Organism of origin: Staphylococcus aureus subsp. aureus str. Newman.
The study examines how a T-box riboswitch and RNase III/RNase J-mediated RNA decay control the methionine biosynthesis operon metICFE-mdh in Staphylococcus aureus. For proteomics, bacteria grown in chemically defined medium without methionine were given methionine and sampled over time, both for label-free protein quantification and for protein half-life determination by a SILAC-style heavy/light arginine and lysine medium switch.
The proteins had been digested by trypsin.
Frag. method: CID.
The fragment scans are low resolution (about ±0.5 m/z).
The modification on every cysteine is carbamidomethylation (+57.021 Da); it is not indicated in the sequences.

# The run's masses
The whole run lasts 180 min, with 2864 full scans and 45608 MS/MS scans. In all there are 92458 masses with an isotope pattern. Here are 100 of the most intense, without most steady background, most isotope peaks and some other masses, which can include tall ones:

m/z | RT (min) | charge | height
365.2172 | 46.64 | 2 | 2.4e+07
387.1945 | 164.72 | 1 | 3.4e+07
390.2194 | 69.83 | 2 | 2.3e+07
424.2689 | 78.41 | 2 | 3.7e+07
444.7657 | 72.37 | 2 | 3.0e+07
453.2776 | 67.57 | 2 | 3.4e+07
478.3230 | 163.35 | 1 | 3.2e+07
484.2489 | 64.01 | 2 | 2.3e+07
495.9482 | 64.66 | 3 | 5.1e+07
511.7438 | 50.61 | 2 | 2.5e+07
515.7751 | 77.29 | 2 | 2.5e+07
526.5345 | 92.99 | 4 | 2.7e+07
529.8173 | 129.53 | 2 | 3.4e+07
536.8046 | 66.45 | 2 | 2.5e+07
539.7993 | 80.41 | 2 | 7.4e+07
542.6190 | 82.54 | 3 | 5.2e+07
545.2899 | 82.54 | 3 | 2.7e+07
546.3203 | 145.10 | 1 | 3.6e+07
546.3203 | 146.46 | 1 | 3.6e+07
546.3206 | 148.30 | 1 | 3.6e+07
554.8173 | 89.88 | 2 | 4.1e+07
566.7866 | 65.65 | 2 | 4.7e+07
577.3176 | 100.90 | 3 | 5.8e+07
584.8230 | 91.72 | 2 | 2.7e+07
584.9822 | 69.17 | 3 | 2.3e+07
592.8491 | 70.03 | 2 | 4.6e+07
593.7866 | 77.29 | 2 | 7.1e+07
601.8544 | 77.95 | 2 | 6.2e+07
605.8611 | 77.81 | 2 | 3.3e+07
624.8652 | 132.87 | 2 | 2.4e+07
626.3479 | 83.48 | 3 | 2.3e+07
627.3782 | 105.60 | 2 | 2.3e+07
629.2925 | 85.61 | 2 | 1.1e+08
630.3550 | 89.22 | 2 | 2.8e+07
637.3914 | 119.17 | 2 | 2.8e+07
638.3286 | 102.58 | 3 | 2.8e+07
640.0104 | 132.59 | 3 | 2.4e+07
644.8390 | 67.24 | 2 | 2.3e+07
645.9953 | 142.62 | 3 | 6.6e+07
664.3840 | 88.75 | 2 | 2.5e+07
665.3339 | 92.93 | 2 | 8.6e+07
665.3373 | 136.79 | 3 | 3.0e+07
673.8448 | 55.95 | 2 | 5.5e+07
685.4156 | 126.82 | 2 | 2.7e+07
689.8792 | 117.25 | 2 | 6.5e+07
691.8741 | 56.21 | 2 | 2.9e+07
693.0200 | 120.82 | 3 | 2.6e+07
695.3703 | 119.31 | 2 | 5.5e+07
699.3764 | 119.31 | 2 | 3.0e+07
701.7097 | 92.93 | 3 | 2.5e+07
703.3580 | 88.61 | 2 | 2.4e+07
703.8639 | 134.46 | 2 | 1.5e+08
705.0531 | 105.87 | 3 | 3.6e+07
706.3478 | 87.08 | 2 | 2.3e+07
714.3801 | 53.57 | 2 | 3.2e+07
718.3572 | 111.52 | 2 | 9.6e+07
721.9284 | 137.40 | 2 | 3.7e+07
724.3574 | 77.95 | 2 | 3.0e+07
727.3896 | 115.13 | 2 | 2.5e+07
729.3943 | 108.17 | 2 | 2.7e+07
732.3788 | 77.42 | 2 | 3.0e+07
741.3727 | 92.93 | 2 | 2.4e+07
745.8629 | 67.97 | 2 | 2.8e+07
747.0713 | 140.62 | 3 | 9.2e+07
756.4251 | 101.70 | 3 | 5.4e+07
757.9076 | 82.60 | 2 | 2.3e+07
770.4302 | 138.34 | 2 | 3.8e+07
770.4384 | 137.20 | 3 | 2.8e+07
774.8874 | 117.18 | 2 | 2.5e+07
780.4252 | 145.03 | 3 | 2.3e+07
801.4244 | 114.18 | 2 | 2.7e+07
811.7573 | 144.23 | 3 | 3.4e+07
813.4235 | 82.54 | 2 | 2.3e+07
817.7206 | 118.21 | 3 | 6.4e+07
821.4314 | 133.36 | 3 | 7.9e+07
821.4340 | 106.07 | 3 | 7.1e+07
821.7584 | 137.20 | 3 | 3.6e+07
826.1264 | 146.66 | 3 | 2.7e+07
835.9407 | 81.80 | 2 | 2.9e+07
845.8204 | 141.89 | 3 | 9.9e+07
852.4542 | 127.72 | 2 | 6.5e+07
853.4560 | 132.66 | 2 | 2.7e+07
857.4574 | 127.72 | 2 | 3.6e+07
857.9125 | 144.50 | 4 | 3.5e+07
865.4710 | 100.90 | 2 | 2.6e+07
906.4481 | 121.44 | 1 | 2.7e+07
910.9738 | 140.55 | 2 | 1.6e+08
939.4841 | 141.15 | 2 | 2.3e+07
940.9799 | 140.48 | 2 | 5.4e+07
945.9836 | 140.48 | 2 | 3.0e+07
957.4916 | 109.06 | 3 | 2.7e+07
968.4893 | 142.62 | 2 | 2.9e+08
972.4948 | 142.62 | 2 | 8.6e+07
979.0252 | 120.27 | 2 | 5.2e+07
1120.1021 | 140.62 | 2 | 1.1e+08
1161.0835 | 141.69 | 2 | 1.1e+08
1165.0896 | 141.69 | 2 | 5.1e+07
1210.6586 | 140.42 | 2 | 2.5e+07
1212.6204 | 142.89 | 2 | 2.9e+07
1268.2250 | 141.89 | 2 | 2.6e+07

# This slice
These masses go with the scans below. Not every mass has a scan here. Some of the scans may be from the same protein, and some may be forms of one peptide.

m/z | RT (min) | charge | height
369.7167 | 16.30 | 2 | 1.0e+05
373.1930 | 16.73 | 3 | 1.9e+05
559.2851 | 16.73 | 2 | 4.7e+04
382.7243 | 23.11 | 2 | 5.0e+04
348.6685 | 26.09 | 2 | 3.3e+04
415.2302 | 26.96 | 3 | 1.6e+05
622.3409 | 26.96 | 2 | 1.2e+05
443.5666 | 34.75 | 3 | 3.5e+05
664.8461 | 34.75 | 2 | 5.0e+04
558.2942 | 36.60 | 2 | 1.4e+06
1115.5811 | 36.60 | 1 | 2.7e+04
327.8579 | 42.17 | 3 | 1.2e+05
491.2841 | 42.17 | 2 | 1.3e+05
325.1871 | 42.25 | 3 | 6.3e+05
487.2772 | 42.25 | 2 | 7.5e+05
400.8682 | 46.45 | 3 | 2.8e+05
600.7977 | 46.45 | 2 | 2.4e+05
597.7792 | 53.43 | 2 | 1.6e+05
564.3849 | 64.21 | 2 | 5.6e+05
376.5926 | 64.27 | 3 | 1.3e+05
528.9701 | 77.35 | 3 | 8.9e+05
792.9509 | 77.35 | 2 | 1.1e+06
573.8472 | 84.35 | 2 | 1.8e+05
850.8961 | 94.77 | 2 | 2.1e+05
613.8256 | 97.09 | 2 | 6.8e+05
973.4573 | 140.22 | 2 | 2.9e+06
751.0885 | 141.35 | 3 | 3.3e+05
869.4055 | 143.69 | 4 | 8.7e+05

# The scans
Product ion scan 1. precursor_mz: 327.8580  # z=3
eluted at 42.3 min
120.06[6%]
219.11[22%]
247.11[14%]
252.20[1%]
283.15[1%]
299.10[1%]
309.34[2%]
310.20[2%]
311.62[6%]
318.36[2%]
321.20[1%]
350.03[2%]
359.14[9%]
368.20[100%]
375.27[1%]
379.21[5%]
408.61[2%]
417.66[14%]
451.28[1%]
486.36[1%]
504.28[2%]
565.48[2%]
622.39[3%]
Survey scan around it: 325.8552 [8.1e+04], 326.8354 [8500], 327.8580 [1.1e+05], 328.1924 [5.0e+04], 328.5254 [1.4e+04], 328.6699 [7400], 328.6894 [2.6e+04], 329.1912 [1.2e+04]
Likeliest peptide: FVLGSVSHK(+8)
Posterior probability: 0.99
Protein: Universal stress protein family protein (NWMN_1600, A0A0H3K8R0)
Peak assignments: 219.11 a2 | 247.11 b2 | 311.62 y6(2+) | 359.14 y7-H2O(2+) | 368.20 y7(2+) | 379.21 y3 | 417.66 y8(2+) | 504.28 b5 | 622.39 y6

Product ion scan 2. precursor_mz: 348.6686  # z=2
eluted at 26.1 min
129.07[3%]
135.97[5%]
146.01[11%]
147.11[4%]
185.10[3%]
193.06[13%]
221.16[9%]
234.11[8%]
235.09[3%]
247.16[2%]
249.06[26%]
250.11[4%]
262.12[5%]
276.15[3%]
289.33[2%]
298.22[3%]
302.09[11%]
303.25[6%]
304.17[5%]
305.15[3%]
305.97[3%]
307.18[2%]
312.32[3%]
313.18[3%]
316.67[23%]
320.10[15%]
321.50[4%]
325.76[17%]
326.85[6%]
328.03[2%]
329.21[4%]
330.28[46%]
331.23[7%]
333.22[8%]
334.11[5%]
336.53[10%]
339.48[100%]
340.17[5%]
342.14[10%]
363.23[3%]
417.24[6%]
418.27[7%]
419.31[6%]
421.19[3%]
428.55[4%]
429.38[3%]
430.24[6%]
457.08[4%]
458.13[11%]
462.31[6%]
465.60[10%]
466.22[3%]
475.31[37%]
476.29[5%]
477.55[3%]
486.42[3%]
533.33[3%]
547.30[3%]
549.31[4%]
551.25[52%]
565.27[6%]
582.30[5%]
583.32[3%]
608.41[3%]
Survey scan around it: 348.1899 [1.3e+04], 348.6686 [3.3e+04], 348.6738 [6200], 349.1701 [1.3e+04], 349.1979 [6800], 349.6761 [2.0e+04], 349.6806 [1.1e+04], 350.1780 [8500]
Likeliest peptide: no reliable match

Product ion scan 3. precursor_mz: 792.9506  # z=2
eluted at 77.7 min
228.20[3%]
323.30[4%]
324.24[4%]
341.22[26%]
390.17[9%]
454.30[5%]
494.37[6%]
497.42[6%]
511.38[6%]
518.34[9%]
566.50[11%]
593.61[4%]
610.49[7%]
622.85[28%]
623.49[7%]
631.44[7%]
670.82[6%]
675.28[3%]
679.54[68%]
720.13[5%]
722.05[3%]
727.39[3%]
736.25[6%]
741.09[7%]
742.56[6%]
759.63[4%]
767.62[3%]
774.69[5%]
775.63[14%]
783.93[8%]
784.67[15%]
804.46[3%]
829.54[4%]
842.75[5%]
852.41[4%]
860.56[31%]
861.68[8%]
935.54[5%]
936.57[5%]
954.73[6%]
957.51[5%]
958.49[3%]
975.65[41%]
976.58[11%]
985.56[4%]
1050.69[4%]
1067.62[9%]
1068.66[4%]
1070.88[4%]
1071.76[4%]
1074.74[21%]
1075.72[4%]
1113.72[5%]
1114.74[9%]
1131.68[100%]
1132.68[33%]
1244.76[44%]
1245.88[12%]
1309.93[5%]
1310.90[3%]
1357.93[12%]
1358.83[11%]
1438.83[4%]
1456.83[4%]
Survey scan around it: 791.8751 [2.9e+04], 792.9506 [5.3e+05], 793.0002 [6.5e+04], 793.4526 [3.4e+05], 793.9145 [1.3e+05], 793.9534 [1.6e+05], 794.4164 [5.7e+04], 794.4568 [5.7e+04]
Likeliest peptide: NILLGVDTQLKNEK
Posterior probability: 0.99
Protein: Universal stress protein family protein (NWMN_1600, A0A0H3K8R0)
Peak assignments: 228.20 b2 | 323.30 b3-H2O | 324.24 b3-NH3 | 341.22 b3 | 390.17 y3 | 454.30 b4 | 494.37 b5-NH3 | 511.38 b5 | 518.34 y4 | 566.50 y10(2+) | 610.49 b6 | 622.85 y11(2+) | 631.44 y5 | 679.54 y12(2+) | 742.56 y6-NH3 | 759.63 y6 | 860.56 y7 | 861.68 y7 iso1 | 954.73 b9 | 957.51 y8-H2O | 975.65 y8 | 976.58 y8 iso1 | 1050.69 b10-NH3 | 1067.62 b10 | 1068.66 b10 iso1 | 1074.74 y9 | 1075.72 y9 iso1 | 1113.72 y10-H2O | 1114.74 y10-NH3 | 1131.68 y10 | 1132.68 y10 iso1 | 1244.76 y11 | 1245.88 y11 iso1 | 1309.93 b12 | 1310.90 b12 iso1 | 1357.93 y12 | 1358.83 y12 iso1 | 1438.83 b13

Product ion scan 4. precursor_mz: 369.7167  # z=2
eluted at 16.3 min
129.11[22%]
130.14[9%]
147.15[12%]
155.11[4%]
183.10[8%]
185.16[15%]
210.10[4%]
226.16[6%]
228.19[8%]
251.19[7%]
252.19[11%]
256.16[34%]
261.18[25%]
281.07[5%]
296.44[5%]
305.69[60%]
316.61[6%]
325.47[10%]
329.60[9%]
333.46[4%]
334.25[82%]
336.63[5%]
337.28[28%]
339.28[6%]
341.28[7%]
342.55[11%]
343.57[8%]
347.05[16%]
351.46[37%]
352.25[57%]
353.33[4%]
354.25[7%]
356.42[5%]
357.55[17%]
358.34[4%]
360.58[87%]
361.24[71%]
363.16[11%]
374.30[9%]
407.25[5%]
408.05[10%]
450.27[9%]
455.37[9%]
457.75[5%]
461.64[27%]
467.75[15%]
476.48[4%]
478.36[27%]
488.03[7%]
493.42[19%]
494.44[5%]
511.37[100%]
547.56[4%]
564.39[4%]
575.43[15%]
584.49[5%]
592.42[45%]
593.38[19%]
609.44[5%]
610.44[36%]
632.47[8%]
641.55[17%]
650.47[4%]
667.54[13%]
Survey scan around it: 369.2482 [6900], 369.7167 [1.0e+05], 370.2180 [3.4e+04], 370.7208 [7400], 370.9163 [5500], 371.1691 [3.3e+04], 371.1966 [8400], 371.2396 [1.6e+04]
Likeliest peptide: AGVHLNK
Posterior probability: 0.99
Protein: Universal stress protein family protein (NWMN_1600, A0A0H3K8R0)
Peak assignments: 129.11 b2 | 147.15 y1 | 210.10 b3-H2O | 228.19 b3 | 256.16 y4(2+) | 261.18 y2 | 305.69 y5(2+) | 334.25 y6(2+) | 337.28 a4 | 360.58 parent-H2O(2+) | 374.30 y3 | 478.36 b5 | 511.37 y4 | 564.39 a6 | 575.43 b6-NH3 | 592.42 b6 | 610.44 y5 | 650.47 y6-NH3 | 667.54 y6

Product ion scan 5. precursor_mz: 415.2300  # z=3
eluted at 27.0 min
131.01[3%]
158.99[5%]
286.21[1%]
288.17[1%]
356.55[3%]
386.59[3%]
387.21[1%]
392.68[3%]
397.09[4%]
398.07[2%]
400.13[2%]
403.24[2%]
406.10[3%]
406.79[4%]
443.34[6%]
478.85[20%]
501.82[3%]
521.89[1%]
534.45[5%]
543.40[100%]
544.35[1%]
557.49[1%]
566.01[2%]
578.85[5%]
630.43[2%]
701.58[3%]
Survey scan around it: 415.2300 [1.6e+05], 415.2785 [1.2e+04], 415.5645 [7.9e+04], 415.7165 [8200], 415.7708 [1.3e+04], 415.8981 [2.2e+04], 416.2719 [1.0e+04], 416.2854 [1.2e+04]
Likeliest peptide: SAEALNNQIRK
Posterior probability: 0.99
Protein: Glucose-6-phosphate 1-dehydrogenase (zwf, A0A0H3KGM7)
Peak assignments: 131.01 a2 | 158.99 b2 | 443.34 y7(2+) | 478.85 y8(2+) | 534.45 y9-H2O(2+) | 543.40 y9(2+) | 578.85 y10(2+)

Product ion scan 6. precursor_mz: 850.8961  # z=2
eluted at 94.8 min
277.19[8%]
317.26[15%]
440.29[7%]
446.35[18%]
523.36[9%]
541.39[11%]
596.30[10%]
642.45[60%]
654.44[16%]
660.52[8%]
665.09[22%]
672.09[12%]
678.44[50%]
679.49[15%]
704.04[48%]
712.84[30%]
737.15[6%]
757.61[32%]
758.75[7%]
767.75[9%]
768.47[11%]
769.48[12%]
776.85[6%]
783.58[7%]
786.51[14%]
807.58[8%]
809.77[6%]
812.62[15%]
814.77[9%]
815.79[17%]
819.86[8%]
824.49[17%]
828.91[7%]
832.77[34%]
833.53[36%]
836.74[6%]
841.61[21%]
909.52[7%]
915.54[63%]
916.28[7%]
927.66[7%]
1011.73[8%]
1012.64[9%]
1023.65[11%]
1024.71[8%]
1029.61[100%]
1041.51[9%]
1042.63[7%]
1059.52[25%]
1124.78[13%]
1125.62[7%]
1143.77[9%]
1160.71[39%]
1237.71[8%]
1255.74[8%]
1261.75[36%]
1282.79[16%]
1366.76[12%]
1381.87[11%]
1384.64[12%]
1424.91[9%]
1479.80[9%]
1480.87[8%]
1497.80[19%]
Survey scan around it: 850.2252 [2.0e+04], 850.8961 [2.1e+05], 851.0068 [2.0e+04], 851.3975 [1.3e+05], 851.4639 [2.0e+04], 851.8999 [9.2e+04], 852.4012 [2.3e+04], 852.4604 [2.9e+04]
Likeliest peptide: FEYTMNGTDPVELGK
Posterior probability: 0.99
Protein: Porphobilinogen deaminase (hemC, A6QHK4)
Peak assignments: 277.19 b2 | 317.26 y3 | 440.29 b3 | 446.35 y4 | 523.36 b4-H2O | 541.39 b4 | 642.45 y6 | 654.44 b5-H2O | 704.04 y13-H2O(2+) | 712.84 y13(2+) | 757.61 y7 | 758.75 y7 iso1 | 768.47 b6-H2O or y14-H2O(2+) | 769.48 b6-NH3 | 786.51 b6 | 915.54 y9 | 1012.64 y10-NH3 | 1029.61 y10 | 1041.51 b9-H2O | 1059.52 b9 | 1160.71 y11 | 1237.71 b11-H2O | 1255.74 b11 | 1261.75 y12 | 1366.76 b12-H2O | 1384.64 b12 | 1424.91 y13 | 1479.80 b13-H2O | 1480.87 b13-H2O iso1 | 1497.80 b13

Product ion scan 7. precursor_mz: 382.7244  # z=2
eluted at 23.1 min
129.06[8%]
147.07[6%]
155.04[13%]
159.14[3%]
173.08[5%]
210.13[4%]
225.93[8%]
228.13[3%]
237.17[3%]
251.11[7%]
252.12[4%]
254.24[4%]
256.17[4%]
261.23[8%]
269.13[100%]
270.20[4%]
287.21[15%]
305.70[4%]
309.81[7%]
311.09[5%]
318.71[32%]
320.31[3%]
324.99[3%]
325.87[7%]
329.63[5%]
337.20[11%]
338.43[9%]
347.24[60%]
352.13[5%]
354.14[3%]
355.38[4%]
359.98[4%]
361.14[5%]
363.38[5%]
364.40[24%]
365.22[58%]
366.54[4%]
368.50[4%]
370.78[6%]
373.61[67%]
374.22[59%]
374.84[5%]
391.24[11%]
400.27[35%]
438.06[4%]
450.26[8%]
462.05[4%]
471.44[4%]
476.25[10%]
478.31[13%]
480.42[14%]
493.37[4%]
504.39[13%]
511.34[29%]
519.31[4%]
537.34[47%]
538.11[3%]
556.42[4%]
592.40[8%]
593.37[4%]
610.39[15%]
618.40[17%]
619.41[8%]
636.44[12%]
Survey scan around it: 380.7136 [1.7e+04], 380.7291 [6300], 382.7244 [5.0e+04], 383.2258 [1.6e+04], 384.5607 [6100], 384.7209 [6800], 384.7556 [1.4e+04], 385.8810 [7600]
Likeliest peptide: unidentified

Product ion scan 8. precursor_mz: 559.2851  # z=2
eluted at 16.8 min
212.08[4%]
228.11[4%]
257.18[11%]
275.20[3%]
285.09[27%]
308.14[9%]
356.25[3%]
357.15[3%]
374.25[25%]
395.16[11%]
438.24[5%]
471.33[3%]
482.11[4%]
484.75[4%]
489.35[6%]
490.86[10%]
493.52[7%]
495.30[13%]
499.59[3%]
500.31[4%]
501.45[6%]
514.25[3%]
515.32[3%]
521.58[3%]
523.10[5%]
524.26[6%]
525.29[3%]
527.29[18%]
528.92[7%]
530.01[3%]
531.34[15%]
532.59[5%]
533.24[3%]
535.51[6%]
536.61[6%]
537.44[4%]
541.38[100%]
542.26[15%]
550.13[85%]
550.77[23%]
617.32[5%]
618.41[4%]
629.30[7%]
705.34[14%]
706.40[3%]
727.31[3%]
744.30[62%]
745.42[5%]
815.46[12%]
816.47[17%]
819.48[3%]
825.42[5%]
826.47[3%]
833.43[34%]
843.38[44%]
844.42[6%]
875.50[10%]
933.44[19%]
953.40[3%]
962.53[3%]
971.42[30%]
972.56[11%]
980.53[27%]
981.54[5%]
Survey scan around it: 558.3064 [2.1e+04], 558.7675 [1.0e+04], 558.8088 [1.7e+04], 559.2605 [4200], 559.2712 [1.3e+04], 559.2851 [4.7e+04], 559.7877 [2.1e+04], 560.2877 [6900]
Likeliest peptide: HFQSEDVKK
Posterior probability: 0.99
Protein: Glucose-6-phosphate 1-dehydrogenase (zwf, A0A0H3KGM7)
Peak assignments: 257.18 y2-H2O or a2 | 275.20 y2 | 285.09 b2 | 356.25 y3-H2O | 374.25 y3 | 395.16 b3-H2O | 471.33 y4-H2O | 482.11 b4-H2O | 489.35 y4 | 490.86 y8(2+) | 500.31 b4 | 550.13 parent-H2O(2+) | 629.30 b5 | 705.34 y6 | 706.40 y6 iso1 | 727.31 b6-NH3 | 744.30 b6 | 745.42 b6 iso1 | 816.47 y7-NH3 | 825.42 b7-H2O | 833.43 y7 | 843.38 b7 | 844.42 b7 iso1 | 953.40 b8-H2O | 962.53 y8-H2O | 971.42 b8 | 972.56 b8 iso1 | 980.53 y8 | 981.54 y8 iso1

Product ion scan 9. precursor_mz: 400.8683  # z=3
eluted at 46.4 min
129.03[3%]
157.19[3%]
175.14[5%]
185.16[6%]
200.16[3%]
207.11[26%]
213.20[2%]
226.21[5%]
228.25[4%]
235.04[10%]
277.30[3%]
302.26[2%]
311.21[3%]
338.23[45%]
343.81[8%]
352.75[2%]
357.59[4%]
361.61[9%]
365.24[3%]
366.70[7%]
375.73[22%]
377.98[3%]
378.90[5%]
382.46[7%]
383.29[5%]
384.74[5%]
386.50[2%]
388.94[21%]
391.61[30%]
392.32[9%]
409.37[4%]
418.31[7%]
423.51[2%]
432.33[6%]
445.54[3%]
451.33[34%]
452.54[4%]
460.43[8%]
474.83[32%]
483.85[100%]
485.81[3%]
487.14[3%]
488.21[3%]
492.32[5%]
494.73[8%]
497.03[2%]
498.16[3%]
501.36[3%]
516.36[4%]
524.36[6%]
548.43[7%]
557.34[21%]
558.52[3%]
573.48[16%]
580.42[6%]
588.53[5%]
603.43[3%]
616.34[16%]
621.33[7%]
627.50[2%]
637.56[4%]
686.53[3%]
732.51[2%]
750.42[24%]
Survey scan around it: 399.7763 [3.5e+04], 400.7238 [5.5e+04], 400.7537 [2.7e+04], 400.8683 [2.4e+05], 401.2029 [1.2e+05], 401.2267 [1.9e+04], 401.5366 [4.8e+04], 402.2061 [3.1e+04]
Likeliest peptide: SFKEEEIYR
Posterior probability: 0.99
Protein: Glucose-6-phosphate 1-dehydrogenase (zwf, A0A0H3KGM7)
Peak assignments: 157.19 y1-H2O | 175.14 y1 | 207.11 a2 | 235.04 b2 | 311.21 b5(2+) | 338.23 y2 | 375.73 b6(2+) | 451.33 y3 | 474.83 y7-H2O(2+) | 483.85 y7(2+) | 492.32 b4 | 557.34 y8(2+) | 580.42 y4 | 621.33 b5 | 750.42 b6

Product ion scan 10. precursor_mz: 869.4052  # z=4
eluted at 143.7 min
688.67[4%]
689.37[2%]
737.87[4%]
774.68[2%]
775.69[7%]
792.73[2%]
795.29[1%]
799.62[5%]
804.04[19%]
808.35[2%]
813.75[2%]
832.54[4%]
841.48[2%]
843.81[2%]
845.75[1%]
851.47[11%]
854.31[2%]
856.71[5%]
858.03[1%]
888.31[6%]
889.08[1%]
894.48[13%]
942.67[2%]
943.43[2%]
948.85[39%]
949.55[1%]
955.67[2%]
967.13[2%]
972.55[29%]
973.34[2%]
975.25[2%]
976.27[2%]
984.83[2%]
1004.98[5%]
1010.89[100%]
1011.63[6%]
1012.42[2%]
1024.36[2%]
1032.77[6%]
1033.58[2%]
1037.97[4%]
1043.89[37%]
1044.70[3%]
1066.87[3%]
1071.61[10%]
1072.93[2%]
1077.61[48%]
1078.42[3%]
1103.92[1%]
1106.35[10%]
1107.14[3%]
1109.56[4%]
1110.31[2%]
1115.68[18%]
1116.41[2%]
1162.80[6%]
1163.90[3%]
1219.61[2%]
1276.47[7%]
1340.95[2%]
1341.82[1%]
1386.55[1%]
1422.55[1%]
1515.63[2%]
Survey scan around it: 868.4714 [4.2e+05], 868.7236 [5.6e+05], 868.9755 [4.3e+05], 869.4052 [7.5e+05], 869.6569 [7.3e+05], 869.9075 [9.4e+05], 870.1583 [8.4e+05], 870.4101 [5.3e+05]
Likeliest peptide: MNTVDAYENLLFDCLKGDATNFTHWEELK
Posterior probability: 0.99
Protein: Glucose-6-phosphate 1-dehydrogenase (zwf, A0A0H3KGM7)
Peak assignments: 851.47 y21(3+) | 894.48 y22(3+) | 948.85 y23(3+) | 972.55 y24(3+) | 1010.89 y25(3+) | 1032.77 y17(2+) | 1043.89 y26(3+) | 1106.35 y18(2+) | 1115.68 y28(3+) | 1162.80 y19(2+)

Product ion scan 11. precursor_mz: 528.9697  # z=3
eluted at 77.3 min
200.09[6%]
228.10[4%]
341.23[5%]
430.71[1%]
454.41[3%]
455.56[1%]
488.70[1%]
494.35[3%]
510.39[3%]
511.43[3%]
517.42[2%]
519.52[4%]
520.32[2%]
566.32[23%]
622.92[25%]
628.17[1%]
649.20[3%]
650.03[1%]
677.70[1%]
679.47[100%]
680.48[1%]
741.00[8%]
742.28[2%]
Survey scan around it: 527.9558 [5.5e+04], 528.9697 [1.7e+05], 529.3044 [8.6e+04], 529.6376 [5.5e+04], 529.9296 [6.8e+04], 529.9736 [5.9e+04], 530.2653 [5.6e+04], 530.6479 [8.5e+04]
The same neutral mass as scan 3, at another charge and at about the same time. Recurring here: that scan's b2, b3, b4, y10(2+), y11(2+) and y12(2+).
Likeliest peptide: NILLGVDTQLKNEK
Posterior probability: 0.90
Protein: Universal stress protein family protein (NWMN_1600, A0A0H3K8R0)
Peak assignments: 200.09 a2 | 228.10 b2 | 341.23 b3 | 454.41 b4 | 455.56 b4 iso1 | 494.35 b5-NH3 | 566.32 y10(2+) | 622.92 y11(2+) | 679.47 y12(2+)

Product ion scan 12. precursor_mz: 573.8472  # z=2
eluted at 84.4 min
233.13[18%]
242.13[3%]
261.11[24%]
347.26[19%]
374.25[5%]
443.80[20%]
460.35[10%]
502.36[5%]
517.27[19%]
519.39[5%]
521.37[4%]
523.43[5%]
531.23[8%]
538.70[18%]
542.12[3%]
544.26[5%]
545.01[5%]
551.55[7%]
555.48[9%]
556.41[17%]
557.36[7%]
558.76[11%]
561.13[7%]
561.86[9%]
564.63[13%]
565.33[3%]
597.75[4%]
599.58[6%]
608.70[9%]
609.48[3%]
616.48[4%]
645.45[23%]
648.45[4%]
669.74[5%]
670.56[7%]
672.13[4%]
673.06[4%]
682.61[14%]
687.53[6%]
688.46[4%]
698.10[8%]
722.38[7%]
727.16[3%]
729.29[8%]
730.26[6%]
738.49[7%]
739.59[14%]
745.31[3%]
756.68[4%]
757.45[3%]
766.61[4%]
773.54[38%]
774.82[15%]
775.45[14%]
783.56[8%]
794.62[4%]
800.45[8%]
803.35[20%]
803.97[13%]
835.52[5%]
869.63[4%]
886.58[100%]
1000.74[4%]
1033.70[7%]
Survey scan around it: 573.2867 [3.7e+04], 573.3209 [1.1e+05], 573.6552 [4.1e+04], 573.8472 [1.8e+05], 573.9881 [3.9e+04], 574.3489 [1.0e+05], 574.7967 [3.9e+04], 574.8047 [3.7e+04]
Likeliest peptide: IFLQNAITVK
Posterior probability: 0.99
Protein: Alanine racemase 2 (alr2, P63482)
Peak assignments: 233.13 a2 | 261.11 b2 | 347.26 y3 | 374.25 b3 | 443.80 y8(2+) | 460.35 y4 | 502.36 b4 | 517.27 y9(2+) | 531.23 y5 | 616.48 b5 | 645.45 y6 | 687.53 b6 | 773.54 y7 | 783.56 b7-NH3 | 800.45 b7 | 869.63 y8-NH3 | 886.58 y8 | 1000.74 b9 | 1033.70 y9

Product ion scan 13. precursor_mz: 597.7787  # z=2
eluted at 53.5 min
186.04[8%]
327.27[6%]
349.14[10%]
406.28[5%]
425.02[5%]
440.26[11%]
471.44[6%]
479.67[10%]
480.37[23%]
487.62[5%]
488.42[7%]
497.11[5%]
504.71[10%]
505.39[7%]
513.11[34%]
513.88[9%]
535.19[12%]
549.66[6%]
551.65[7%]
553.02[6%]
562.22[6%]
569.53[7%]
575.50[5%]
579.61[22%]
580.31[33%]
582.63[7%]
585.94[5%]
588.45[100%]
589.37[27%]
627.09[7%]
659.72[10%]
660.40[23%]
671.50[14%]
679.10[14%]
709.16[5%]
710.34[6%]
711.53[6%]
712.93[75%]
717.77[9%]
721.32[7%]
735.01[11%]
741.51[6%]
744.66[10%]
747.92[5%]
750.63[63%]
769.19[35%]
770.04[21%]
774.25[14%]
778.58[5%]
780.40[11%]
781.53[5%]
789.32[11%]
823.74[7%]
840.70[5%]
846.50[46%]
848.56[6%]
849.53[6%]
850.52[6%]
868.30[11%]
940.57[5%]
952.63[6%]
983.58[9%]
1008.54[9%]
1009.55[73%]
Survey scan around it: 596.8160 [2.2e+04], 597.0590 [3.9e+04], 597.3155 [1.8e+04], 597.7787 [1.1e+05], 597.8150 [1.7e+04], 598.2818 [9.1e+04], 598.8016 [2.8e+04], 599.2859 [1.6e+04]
Likeliest peptide: GQYGEGYIDGK(+8)
Posterior probability: 0.99
Protein: Glucose-6-phosphate 1-dehydrogenase (zwf, A0A0H3KGM7)
Peak assignments: 186.04 b2 | 327.27 y3 | 349.14 b3 | 406.28 b4 | 440.26 y4 | 505.39 y9(2+) | 535.19 b5 | 588.45 parent-H2O(2+) | 660.40 y6 | 789.32 y7 | 846.50 y8 | 850.52 b8-H2O | 868.30 b8 | 983.58 b9 | 1009.55 y9

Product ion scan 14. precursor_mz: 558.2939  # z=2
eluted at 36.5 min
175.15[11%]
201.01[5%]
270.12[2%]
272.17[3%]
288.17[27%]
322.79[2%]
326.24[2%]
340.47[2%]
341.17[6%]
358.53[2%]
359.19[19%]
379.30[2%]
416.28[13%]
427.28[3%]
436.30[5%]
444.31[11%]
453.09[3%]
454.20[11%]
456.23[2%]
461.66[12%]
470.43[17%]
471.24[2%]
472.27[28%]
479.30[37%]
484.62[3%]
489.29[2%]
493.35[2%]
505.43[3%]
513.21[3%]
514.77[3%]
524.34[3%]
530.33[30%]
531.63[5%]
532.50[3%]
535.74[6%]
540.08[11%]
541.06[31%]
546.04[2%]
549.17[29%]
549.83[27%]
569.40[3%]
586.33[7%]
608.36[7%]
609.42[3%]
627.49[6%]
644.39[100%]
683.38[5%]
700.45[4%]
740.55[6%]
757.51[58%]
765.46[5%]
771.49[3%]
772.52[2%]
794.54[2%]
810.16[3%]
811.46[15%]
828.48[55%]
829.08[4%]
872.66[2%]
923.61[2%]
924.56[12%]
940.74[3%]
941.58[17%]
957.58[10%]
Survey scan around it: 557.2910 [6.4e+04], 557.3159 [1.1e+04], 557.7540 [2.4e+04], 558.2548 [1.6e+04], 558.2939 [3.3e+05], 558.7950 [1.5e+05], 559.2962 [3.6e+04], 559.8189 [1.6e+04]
Relative to scan 5, this peptide measures about 128.09 Da lighter. Shifted by that mass, divided by the ion's charge: scan 5's y7(2+) to 379.30 (y6(2+) here), y9(2+) to 479.30 (y8(2+) here), y10(2+) to 514.77 (y9(2+) here).
Likeliest peptide: SAEALNNQIR
Posterior probability: 0.99
Protein: Glucose-6-phosphate 1-dehydrogenase (zwf, A0A0H3KGM7)
Peak assignments: 175.15 y1 | 288.17 b3 or y2 | 341.17 b4-H2O | 359.19 b4 | 379.30 y6(2+) | 416.28 y3 | 444.31 a5 | 454.20 b5-H2O | 470.43 y8-H2O(2+) | 472.27 b5 | 479.30 y8(2+) | 514.77 y9(2+) | 530.33 y4 | 549.17 parent-H2O(2+) | 586.33 b6 | 644.39 y5 | 683.38 b7-NH3 | 700.45 b7 | 757.51 y6 | 811.46 y7-NH3 or b8-NH3 | 828.48 y7 | 923.61 b9-H2O | 924.56 b9-NH3 | 941.58 b9 | 957.58 y8

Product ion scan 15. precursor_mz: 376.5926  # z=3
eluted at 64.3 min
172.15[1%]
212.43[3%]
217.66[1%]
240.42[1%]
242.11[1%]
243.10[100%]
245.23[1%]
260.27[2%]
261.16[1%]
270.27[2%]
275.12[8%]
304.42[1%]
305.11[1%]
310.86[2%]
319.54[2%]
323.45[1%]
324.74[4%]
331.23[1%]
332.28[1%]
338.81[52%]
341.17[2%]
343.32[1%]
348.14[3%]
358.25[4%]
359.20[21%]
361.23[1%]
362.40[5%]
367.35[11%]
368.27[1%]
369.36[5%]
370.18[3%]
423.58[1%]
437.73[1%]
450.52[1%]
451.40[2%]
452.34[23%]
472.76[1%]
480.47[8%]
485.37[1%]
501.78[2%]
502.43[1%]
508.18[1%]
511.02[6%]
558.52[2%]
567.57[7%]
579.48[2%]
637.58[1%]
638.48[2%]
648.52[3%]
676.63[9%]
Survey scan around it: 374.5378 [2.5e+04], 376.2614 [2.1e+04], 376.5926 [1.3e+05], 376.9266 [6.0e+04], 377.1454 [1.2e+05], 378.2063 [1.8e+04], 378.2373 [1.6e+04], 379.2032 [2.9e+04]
Likeliest peptide: R(+10)ATIPVLIVK(+8)
Posterior probability: 0.98
Protein: Universal stress protein family protein (NWMN_1600, A0A0H3K8R0)
Peak assignments: 275.12 b5(2+) | 324.74 b6(2+) | 338.81 y6(2+) | 367.35 y3 | 368.27 y3 iso1 | 452.34 b4 | 480.47 y4 | 579.48 y5 | 648.52 b6 | 676.63 y6

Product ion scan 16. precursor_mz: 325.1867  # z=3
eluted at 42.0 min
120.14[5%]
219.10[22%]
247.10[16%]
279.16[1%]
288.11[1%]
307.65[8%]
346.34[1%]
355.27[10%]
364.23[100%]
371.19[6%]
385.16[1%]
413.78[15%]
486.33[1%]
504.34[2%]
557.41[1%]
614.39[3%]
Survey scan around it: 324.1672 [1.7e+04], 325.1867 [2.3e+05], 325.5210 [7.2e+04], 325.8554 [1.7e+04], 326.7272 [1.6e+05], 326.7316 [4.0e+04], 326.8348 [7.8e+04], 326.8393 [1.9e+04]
Compared with scan 1, the neutral mass is about 8.01 Da lighter. The peaks in common include that scan's b2 and b5. Moved by the same mass, divided by the ion's charge: scan 1's y3 to 371.19, y6 to 614.39, y6(2+) to 307.65, y7(2+) to 364.23, y8(2+) to 413.78.
Likeliest peptide: FVLGSVSHK
Posterior probability: 0.99
Protein: Universal stress protein family protein (NWMN_1600, A0A0H3K8R0)
Peak assignments: 219.10 a2 | 247.10 b2 | 307.65 y6(2+) | 355.27 y7-H2O(2+) | 364.23 y7(2+) | 371.19 y3 | 413.78 y8(2+) | 504.34 b5 | 557.41 y5 | 614.39 y6

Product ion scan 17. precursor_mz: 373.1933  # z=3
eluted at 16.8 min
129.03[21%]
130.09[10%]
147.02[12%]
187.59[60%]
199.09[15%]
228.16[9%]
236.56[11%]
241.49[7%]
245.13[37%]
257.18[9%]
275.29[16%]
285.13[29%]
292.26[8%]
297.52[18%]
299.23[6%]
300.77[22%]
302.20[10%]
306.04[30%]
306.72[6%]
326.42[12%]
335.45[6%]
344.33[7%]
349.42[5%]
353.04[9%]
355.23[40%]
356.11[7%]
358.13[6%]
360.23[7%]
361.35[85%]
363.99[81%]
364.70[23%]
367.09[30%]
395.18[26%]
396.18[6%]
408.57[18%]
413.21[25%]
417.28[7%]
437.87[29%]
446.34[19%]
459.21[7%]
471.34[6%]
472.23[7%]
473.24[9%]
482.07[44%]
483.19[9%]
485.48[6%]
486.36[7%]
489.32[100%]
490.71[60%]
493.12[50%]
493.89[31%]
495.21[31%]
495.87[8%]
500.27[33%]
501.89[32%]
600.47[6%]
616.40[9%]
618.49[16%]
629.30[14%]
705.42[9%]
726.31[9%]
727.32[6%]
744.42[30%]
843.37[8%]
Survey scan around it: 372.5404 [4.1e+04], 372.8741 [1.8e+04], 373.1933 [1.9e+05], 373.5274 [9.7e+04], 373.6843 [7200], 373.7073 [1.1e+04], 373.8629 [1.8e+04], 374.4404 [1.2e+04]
Same neutral mass as scan 8, at another charge and at about the same time. Shared peaks include scan 8's b4, b5, b6, b7, y2, y4, y6 and y8(2+).
Likeliest peptide: HFQSEDVKK
Posterior probability: 0.99
Protein: Glucose-6-phosphate 1-dehydrogenase (zwf, A0A0H3KGM7)
Peak assignments: 147.02 y1 | 187.59 y3(2+) | 245.13 y4(2+) | 257.18 a2 or y2-H2O | 275.29 y2 | 285.13 b2 | 300.77 y5-H2O(2+) | 344.33 y6-H2O(2+) | 395.18 b3-H2O | 413.21 b3 | 417.28 y7(2+) | 471.34 y4-H2O | 486.36 b8(2+) | 489.32 y4 | 490.71 y8(2+) | 500.27 b4 | 618.49 y5 | 629.30 b5 | 705.42 y6 | 726.31 b6-H2O | 744.42 b6 | 843.37 b7

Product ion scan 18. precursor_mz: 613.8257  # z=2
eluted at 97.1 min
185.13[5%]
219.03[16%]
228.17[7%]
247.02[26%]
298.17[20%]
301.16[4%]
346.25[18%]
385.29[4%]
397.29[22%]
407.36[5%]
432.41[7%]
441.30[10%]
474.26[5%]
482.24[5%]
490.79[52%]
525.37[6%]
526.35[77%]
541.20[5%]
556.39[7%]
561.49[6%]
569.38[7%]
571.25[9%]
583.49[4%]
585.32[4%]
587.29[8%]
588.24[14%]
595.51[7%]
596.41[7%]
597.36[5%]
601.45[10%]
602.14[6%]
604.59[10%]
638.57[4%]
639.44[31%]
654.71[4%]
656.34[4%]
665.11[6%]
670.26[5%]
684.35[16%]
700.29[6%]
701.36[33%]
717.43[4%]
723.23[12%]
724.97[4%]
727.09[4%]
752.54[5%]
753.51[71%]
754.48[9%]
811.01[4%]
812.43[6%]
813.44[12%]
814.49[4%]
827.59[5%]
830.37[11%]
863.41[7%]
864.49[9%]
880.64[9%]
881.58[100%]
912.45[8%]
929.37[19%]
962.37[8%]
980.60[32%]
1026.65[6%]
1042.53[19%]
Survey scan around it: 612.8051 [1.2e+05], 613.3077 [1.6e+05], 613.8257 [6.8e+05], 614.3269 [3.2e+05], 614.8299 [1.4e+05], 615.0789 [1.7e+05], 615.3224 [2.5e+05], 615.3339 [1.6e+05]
Likeliest peptide: DMVQNIEVLR(+10)
Posterior probability: 0.99
Protein: Glucose-6-phosphate 1-dehydrogenase (zwf, A0A0H3KGM7)
Peak assignments: 185.13 y1 | 219.03 a2 | 247.02 b2 | 298.17 y2 | 346.25 b3 | 397.29 y3 | 441.30 y7(2+) | 474.26 b4 | 490.79 y8(2+) | 526.35 y4 | 556.39 y9(2+) | 571.25 b5-NH3 | 588.24 b5 | 639.44 y5 | 684.35 b6-NH3 | 701.36 b6 | 753.51 y6 | 754.48 y6 iso1 | 812.43 b7-H2O | 813.44 b7-NH3 | 814.49 b7-NH3 iso1 | 830.37 b7 | 864.49 y7-NH3 | 881.58 y7 | 912.45 b8-NH3 | 929.37 b8 | 980.60 y8 | 1042.53 b9

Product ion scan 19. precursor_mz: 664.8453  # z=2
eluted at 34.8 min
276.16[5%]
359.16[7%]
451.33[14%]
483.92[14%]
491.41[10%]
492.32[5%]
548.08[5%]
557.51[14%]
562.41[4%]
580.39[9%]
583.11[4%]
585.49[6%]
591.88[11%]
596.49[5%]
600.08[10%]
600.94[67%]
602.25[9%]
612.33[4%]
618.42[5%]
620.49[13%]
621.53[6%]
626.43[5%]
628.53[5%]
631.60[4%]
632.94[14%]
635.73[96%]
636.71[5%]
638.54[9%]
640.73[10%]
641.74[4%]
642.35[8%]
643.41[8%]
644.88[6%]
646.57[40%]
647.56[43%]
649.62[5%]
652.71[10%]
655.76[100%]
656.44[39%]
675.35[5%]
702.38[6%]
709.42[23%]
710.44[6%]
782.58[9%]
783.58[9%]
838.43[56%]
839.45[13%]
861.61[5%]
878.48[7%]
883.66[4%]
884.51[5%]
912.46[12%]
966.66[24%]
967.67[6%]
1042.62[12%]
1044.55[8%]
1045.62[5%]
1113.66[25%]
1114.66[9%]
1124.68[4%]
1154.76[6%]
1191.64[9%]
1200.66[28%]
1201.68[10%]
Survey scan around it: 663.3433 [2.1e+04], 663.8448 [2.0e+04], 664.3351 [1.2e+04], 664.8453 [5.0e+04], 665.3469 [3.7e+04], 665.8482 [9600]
Relative to scan 9, this peptide measures about 128.09 Da heavier. Recurring here: that scan's y3, y4, y7(2+) and y8(2+). Shifted by that mass: that scan's b4 to 620.49 (b5 here), b6 to 878.48 (b7 here).
Likeliest peptide: KSFKEEEIYR
Posterior probability: 0.99
Protein: Glucose-6-phosphate 1-dehydrogenase (zwf, A0A0H3KGM7)
Peak assignments: 451.33 y3 | 483.92 y7(2+) | 491.41 b4 | 557.51 y8(2+) | 562.41 y4-H2O | 580.39 y4 | 591.88 y9-H2O(2+) | 600.94 y9(2+) | 620.49 b5 | 621.53 b5 iso1 | 655.76 parent-H2O(2+) | 709.42 y5 | 710.44 y5 iso1 | 838.43 y6 | 839.45 y6 iso1 | 861.61 b7-NH3 | 878.48 b7 | 966.66 y7 | 967.67 y7 iso1 | 1113.66 y8 | 1114.66 y8 iso1 | 1154.76 b9 | 1200.66 y9 | 1201.68 y9 iso1

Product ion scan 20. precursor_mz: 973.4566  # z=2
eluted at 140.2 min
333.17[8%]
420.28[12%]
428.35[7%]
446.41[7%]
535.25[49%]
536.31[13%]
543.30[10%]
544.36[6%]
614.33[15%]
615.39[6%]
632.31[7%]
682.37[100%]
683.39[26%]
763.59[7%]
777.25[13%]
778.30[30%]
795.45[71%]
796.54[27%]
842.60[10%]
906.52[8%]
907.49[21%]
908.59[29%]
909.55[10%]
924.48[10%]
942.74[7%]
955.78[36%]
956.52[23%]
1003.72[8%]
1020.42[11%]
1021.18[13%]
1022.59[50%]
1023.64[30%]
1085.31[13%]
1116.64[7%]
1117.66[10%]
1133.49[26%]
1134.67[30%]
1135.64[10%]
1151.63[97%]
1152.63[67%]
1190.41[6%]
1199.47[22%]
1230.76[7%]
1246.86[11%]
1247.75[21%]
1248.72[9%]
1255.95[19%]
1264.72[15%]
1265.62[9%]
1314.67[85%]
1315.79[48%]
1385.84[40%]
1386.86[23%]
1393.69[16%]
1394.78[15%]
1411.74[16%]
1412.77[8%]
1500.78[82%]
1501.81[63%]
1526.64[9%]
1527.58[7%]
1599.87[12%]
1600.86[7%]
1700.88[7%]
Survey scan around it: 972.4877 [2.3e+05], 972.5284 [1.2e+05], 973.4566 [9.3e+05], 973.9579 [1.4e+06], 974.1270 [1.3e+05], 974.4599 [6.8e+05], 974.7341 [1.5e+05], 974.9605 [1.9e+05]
Likeliest peptide: MNTVDAYENLLFDCLK
Posterior probability: 0.99
Protein: Glucose-6-phosphate 1-dehydrogenase (zwf, A0A0H3KGM7)
Peak assignments: 420.28 y3 | 428.35 b4-H2O | 446.41 b4 | 535.25 y4 | 536.31 y4 iso1 | 543.30 b5-H2O | 614.33 b6-H2O | 632.31 b6 | 682.37 y5 | 683.39 y5 iso1 | 777.25 b7-H2O | 778.30 b7-NH3 | 795.45 y6 | 796.54 y6 iso1 | 907.49 b8-NH3 | 908.59 y7 | 909.55 y7 iso1 | 924.48 b8 | 1020.42 b9-H2O | 1022.59 y8 | 1023.64 y8 iso1 | 1133.49 b10-H2O | 1151.63 y9 | 1152.63 y9 iso1 | 1264.72 b11 | 1265.62 b11 iso1 | 1314.67 y10 | 1315.79 y10 iso1 | 1385.84 y11 | 1386.86 y11 iso1 | 1393.69 b12-H2O | 1394.78 b12-H2O iso1 | 1411.74 b12 | 1412.77 b12 iso1 | 1500.78 y12 | 1501.81 y12 iso1 | 1526.64 b13 | 1527.58 b13 iso1 | 1599.87 y13 | 1600.86 y13 iso1 | 1700.88 y14

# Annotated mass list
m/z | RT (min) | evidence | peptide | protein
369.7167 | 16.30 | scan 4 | AGVHLNK | Universal stress protein family protein (A0A0H3K8R0)
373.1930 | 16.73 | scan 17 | HFQSEDVKK | zwf
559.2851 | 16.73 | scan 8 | HFQSEDVKK | zwf
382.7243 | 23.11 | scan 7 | unassigned | -
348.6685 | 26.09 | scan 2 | unassigned | -
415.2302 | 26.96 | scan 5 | SAEALNNQIRK | zwf
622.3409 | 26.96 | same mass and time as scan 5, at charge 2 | SAEALNNQIRK | zwf
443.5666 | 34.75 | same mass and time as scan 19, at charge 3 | KSFKEEEIYR | zwf
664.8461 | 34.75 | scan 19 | KSFKEEEIYR | zwf
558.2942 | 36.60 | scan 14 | SAEALNNQIR | zwf
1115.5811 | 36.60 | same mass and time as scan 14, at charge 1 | SAEALNNQIR | zwf
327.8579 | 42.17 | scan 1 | FVLGSVSHK(+8) | Universal stress protein family protein (A0A0H3K8R0)
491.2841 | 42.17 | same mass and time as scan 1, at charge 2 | FVLGSVSHK(+8) | Universal stress protein family protein (A0A0H3K8R0)
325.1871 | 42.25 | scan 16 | FVLGSVSHK | Universal stress protein family protein (A0A0H3K8R0)
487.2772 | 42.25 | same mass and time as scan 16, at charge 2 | FVLGSVSHK | Universal stress protein family protein (A0A0H3K8R0)
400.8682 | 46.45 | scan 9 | SFKEEEIYR | zwf
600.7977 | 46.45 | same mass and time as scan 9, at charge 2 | SFKEEEIYR | zwf
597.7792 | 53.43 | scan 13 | GQYGEGYIDGK(+8) | zwf
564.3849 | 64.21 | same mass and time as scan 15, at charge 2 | R(+10)ATIPVLIVK(+8) | Universal stress protein family protein (A0A0H3K8R0)
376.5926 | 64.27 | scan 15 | R(+10)ATIPVLIVK(+8) | Universal stress protein family protein (A0A0H3K8R0)
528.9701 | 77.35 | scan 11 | NILLGVDTQLKNEK | Universal stress protein family protein (A0A0H3K8R0)
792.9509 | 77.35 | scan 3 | NILLGVDTQLKNEK | Universal stress protein family protein (A0A0H3K8R0)
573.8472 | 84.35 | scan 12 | IFLQNAITVK | alr2
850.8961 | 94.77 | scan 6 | FEYTMNGTDPVELGK | hemC
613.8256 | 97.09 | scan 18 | DMVQNIEVLR(+10) | zwf
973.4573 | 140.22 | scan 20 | MNTVDAYENLLFDCLK | zwf
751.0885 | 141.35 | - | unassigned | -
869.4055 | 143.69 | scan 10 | MNTVDAYENLLFDCLKGDATNFTHWEELK | zwf

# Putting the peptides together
- Scans 1, 3, 4, 11, 15 and 16: 4 peptides of Universal stress protein family protein (NWMN_1600, A0A0H3K8R0). These scans cover residues 4-17, 49-55, 116-124 and 128-137 of its 137 residues.
- Scans 5, 8, 9, 10, 13, 14, 17, 18, 19 and 20: 9 peptides of Glucose-6-phosphate 1-dehydrogenase (zwf, A0A0H3KGM7). These scans cover residues 160-179, 187-196, 278-286, 291-301 and 417-445 of its 494 residues.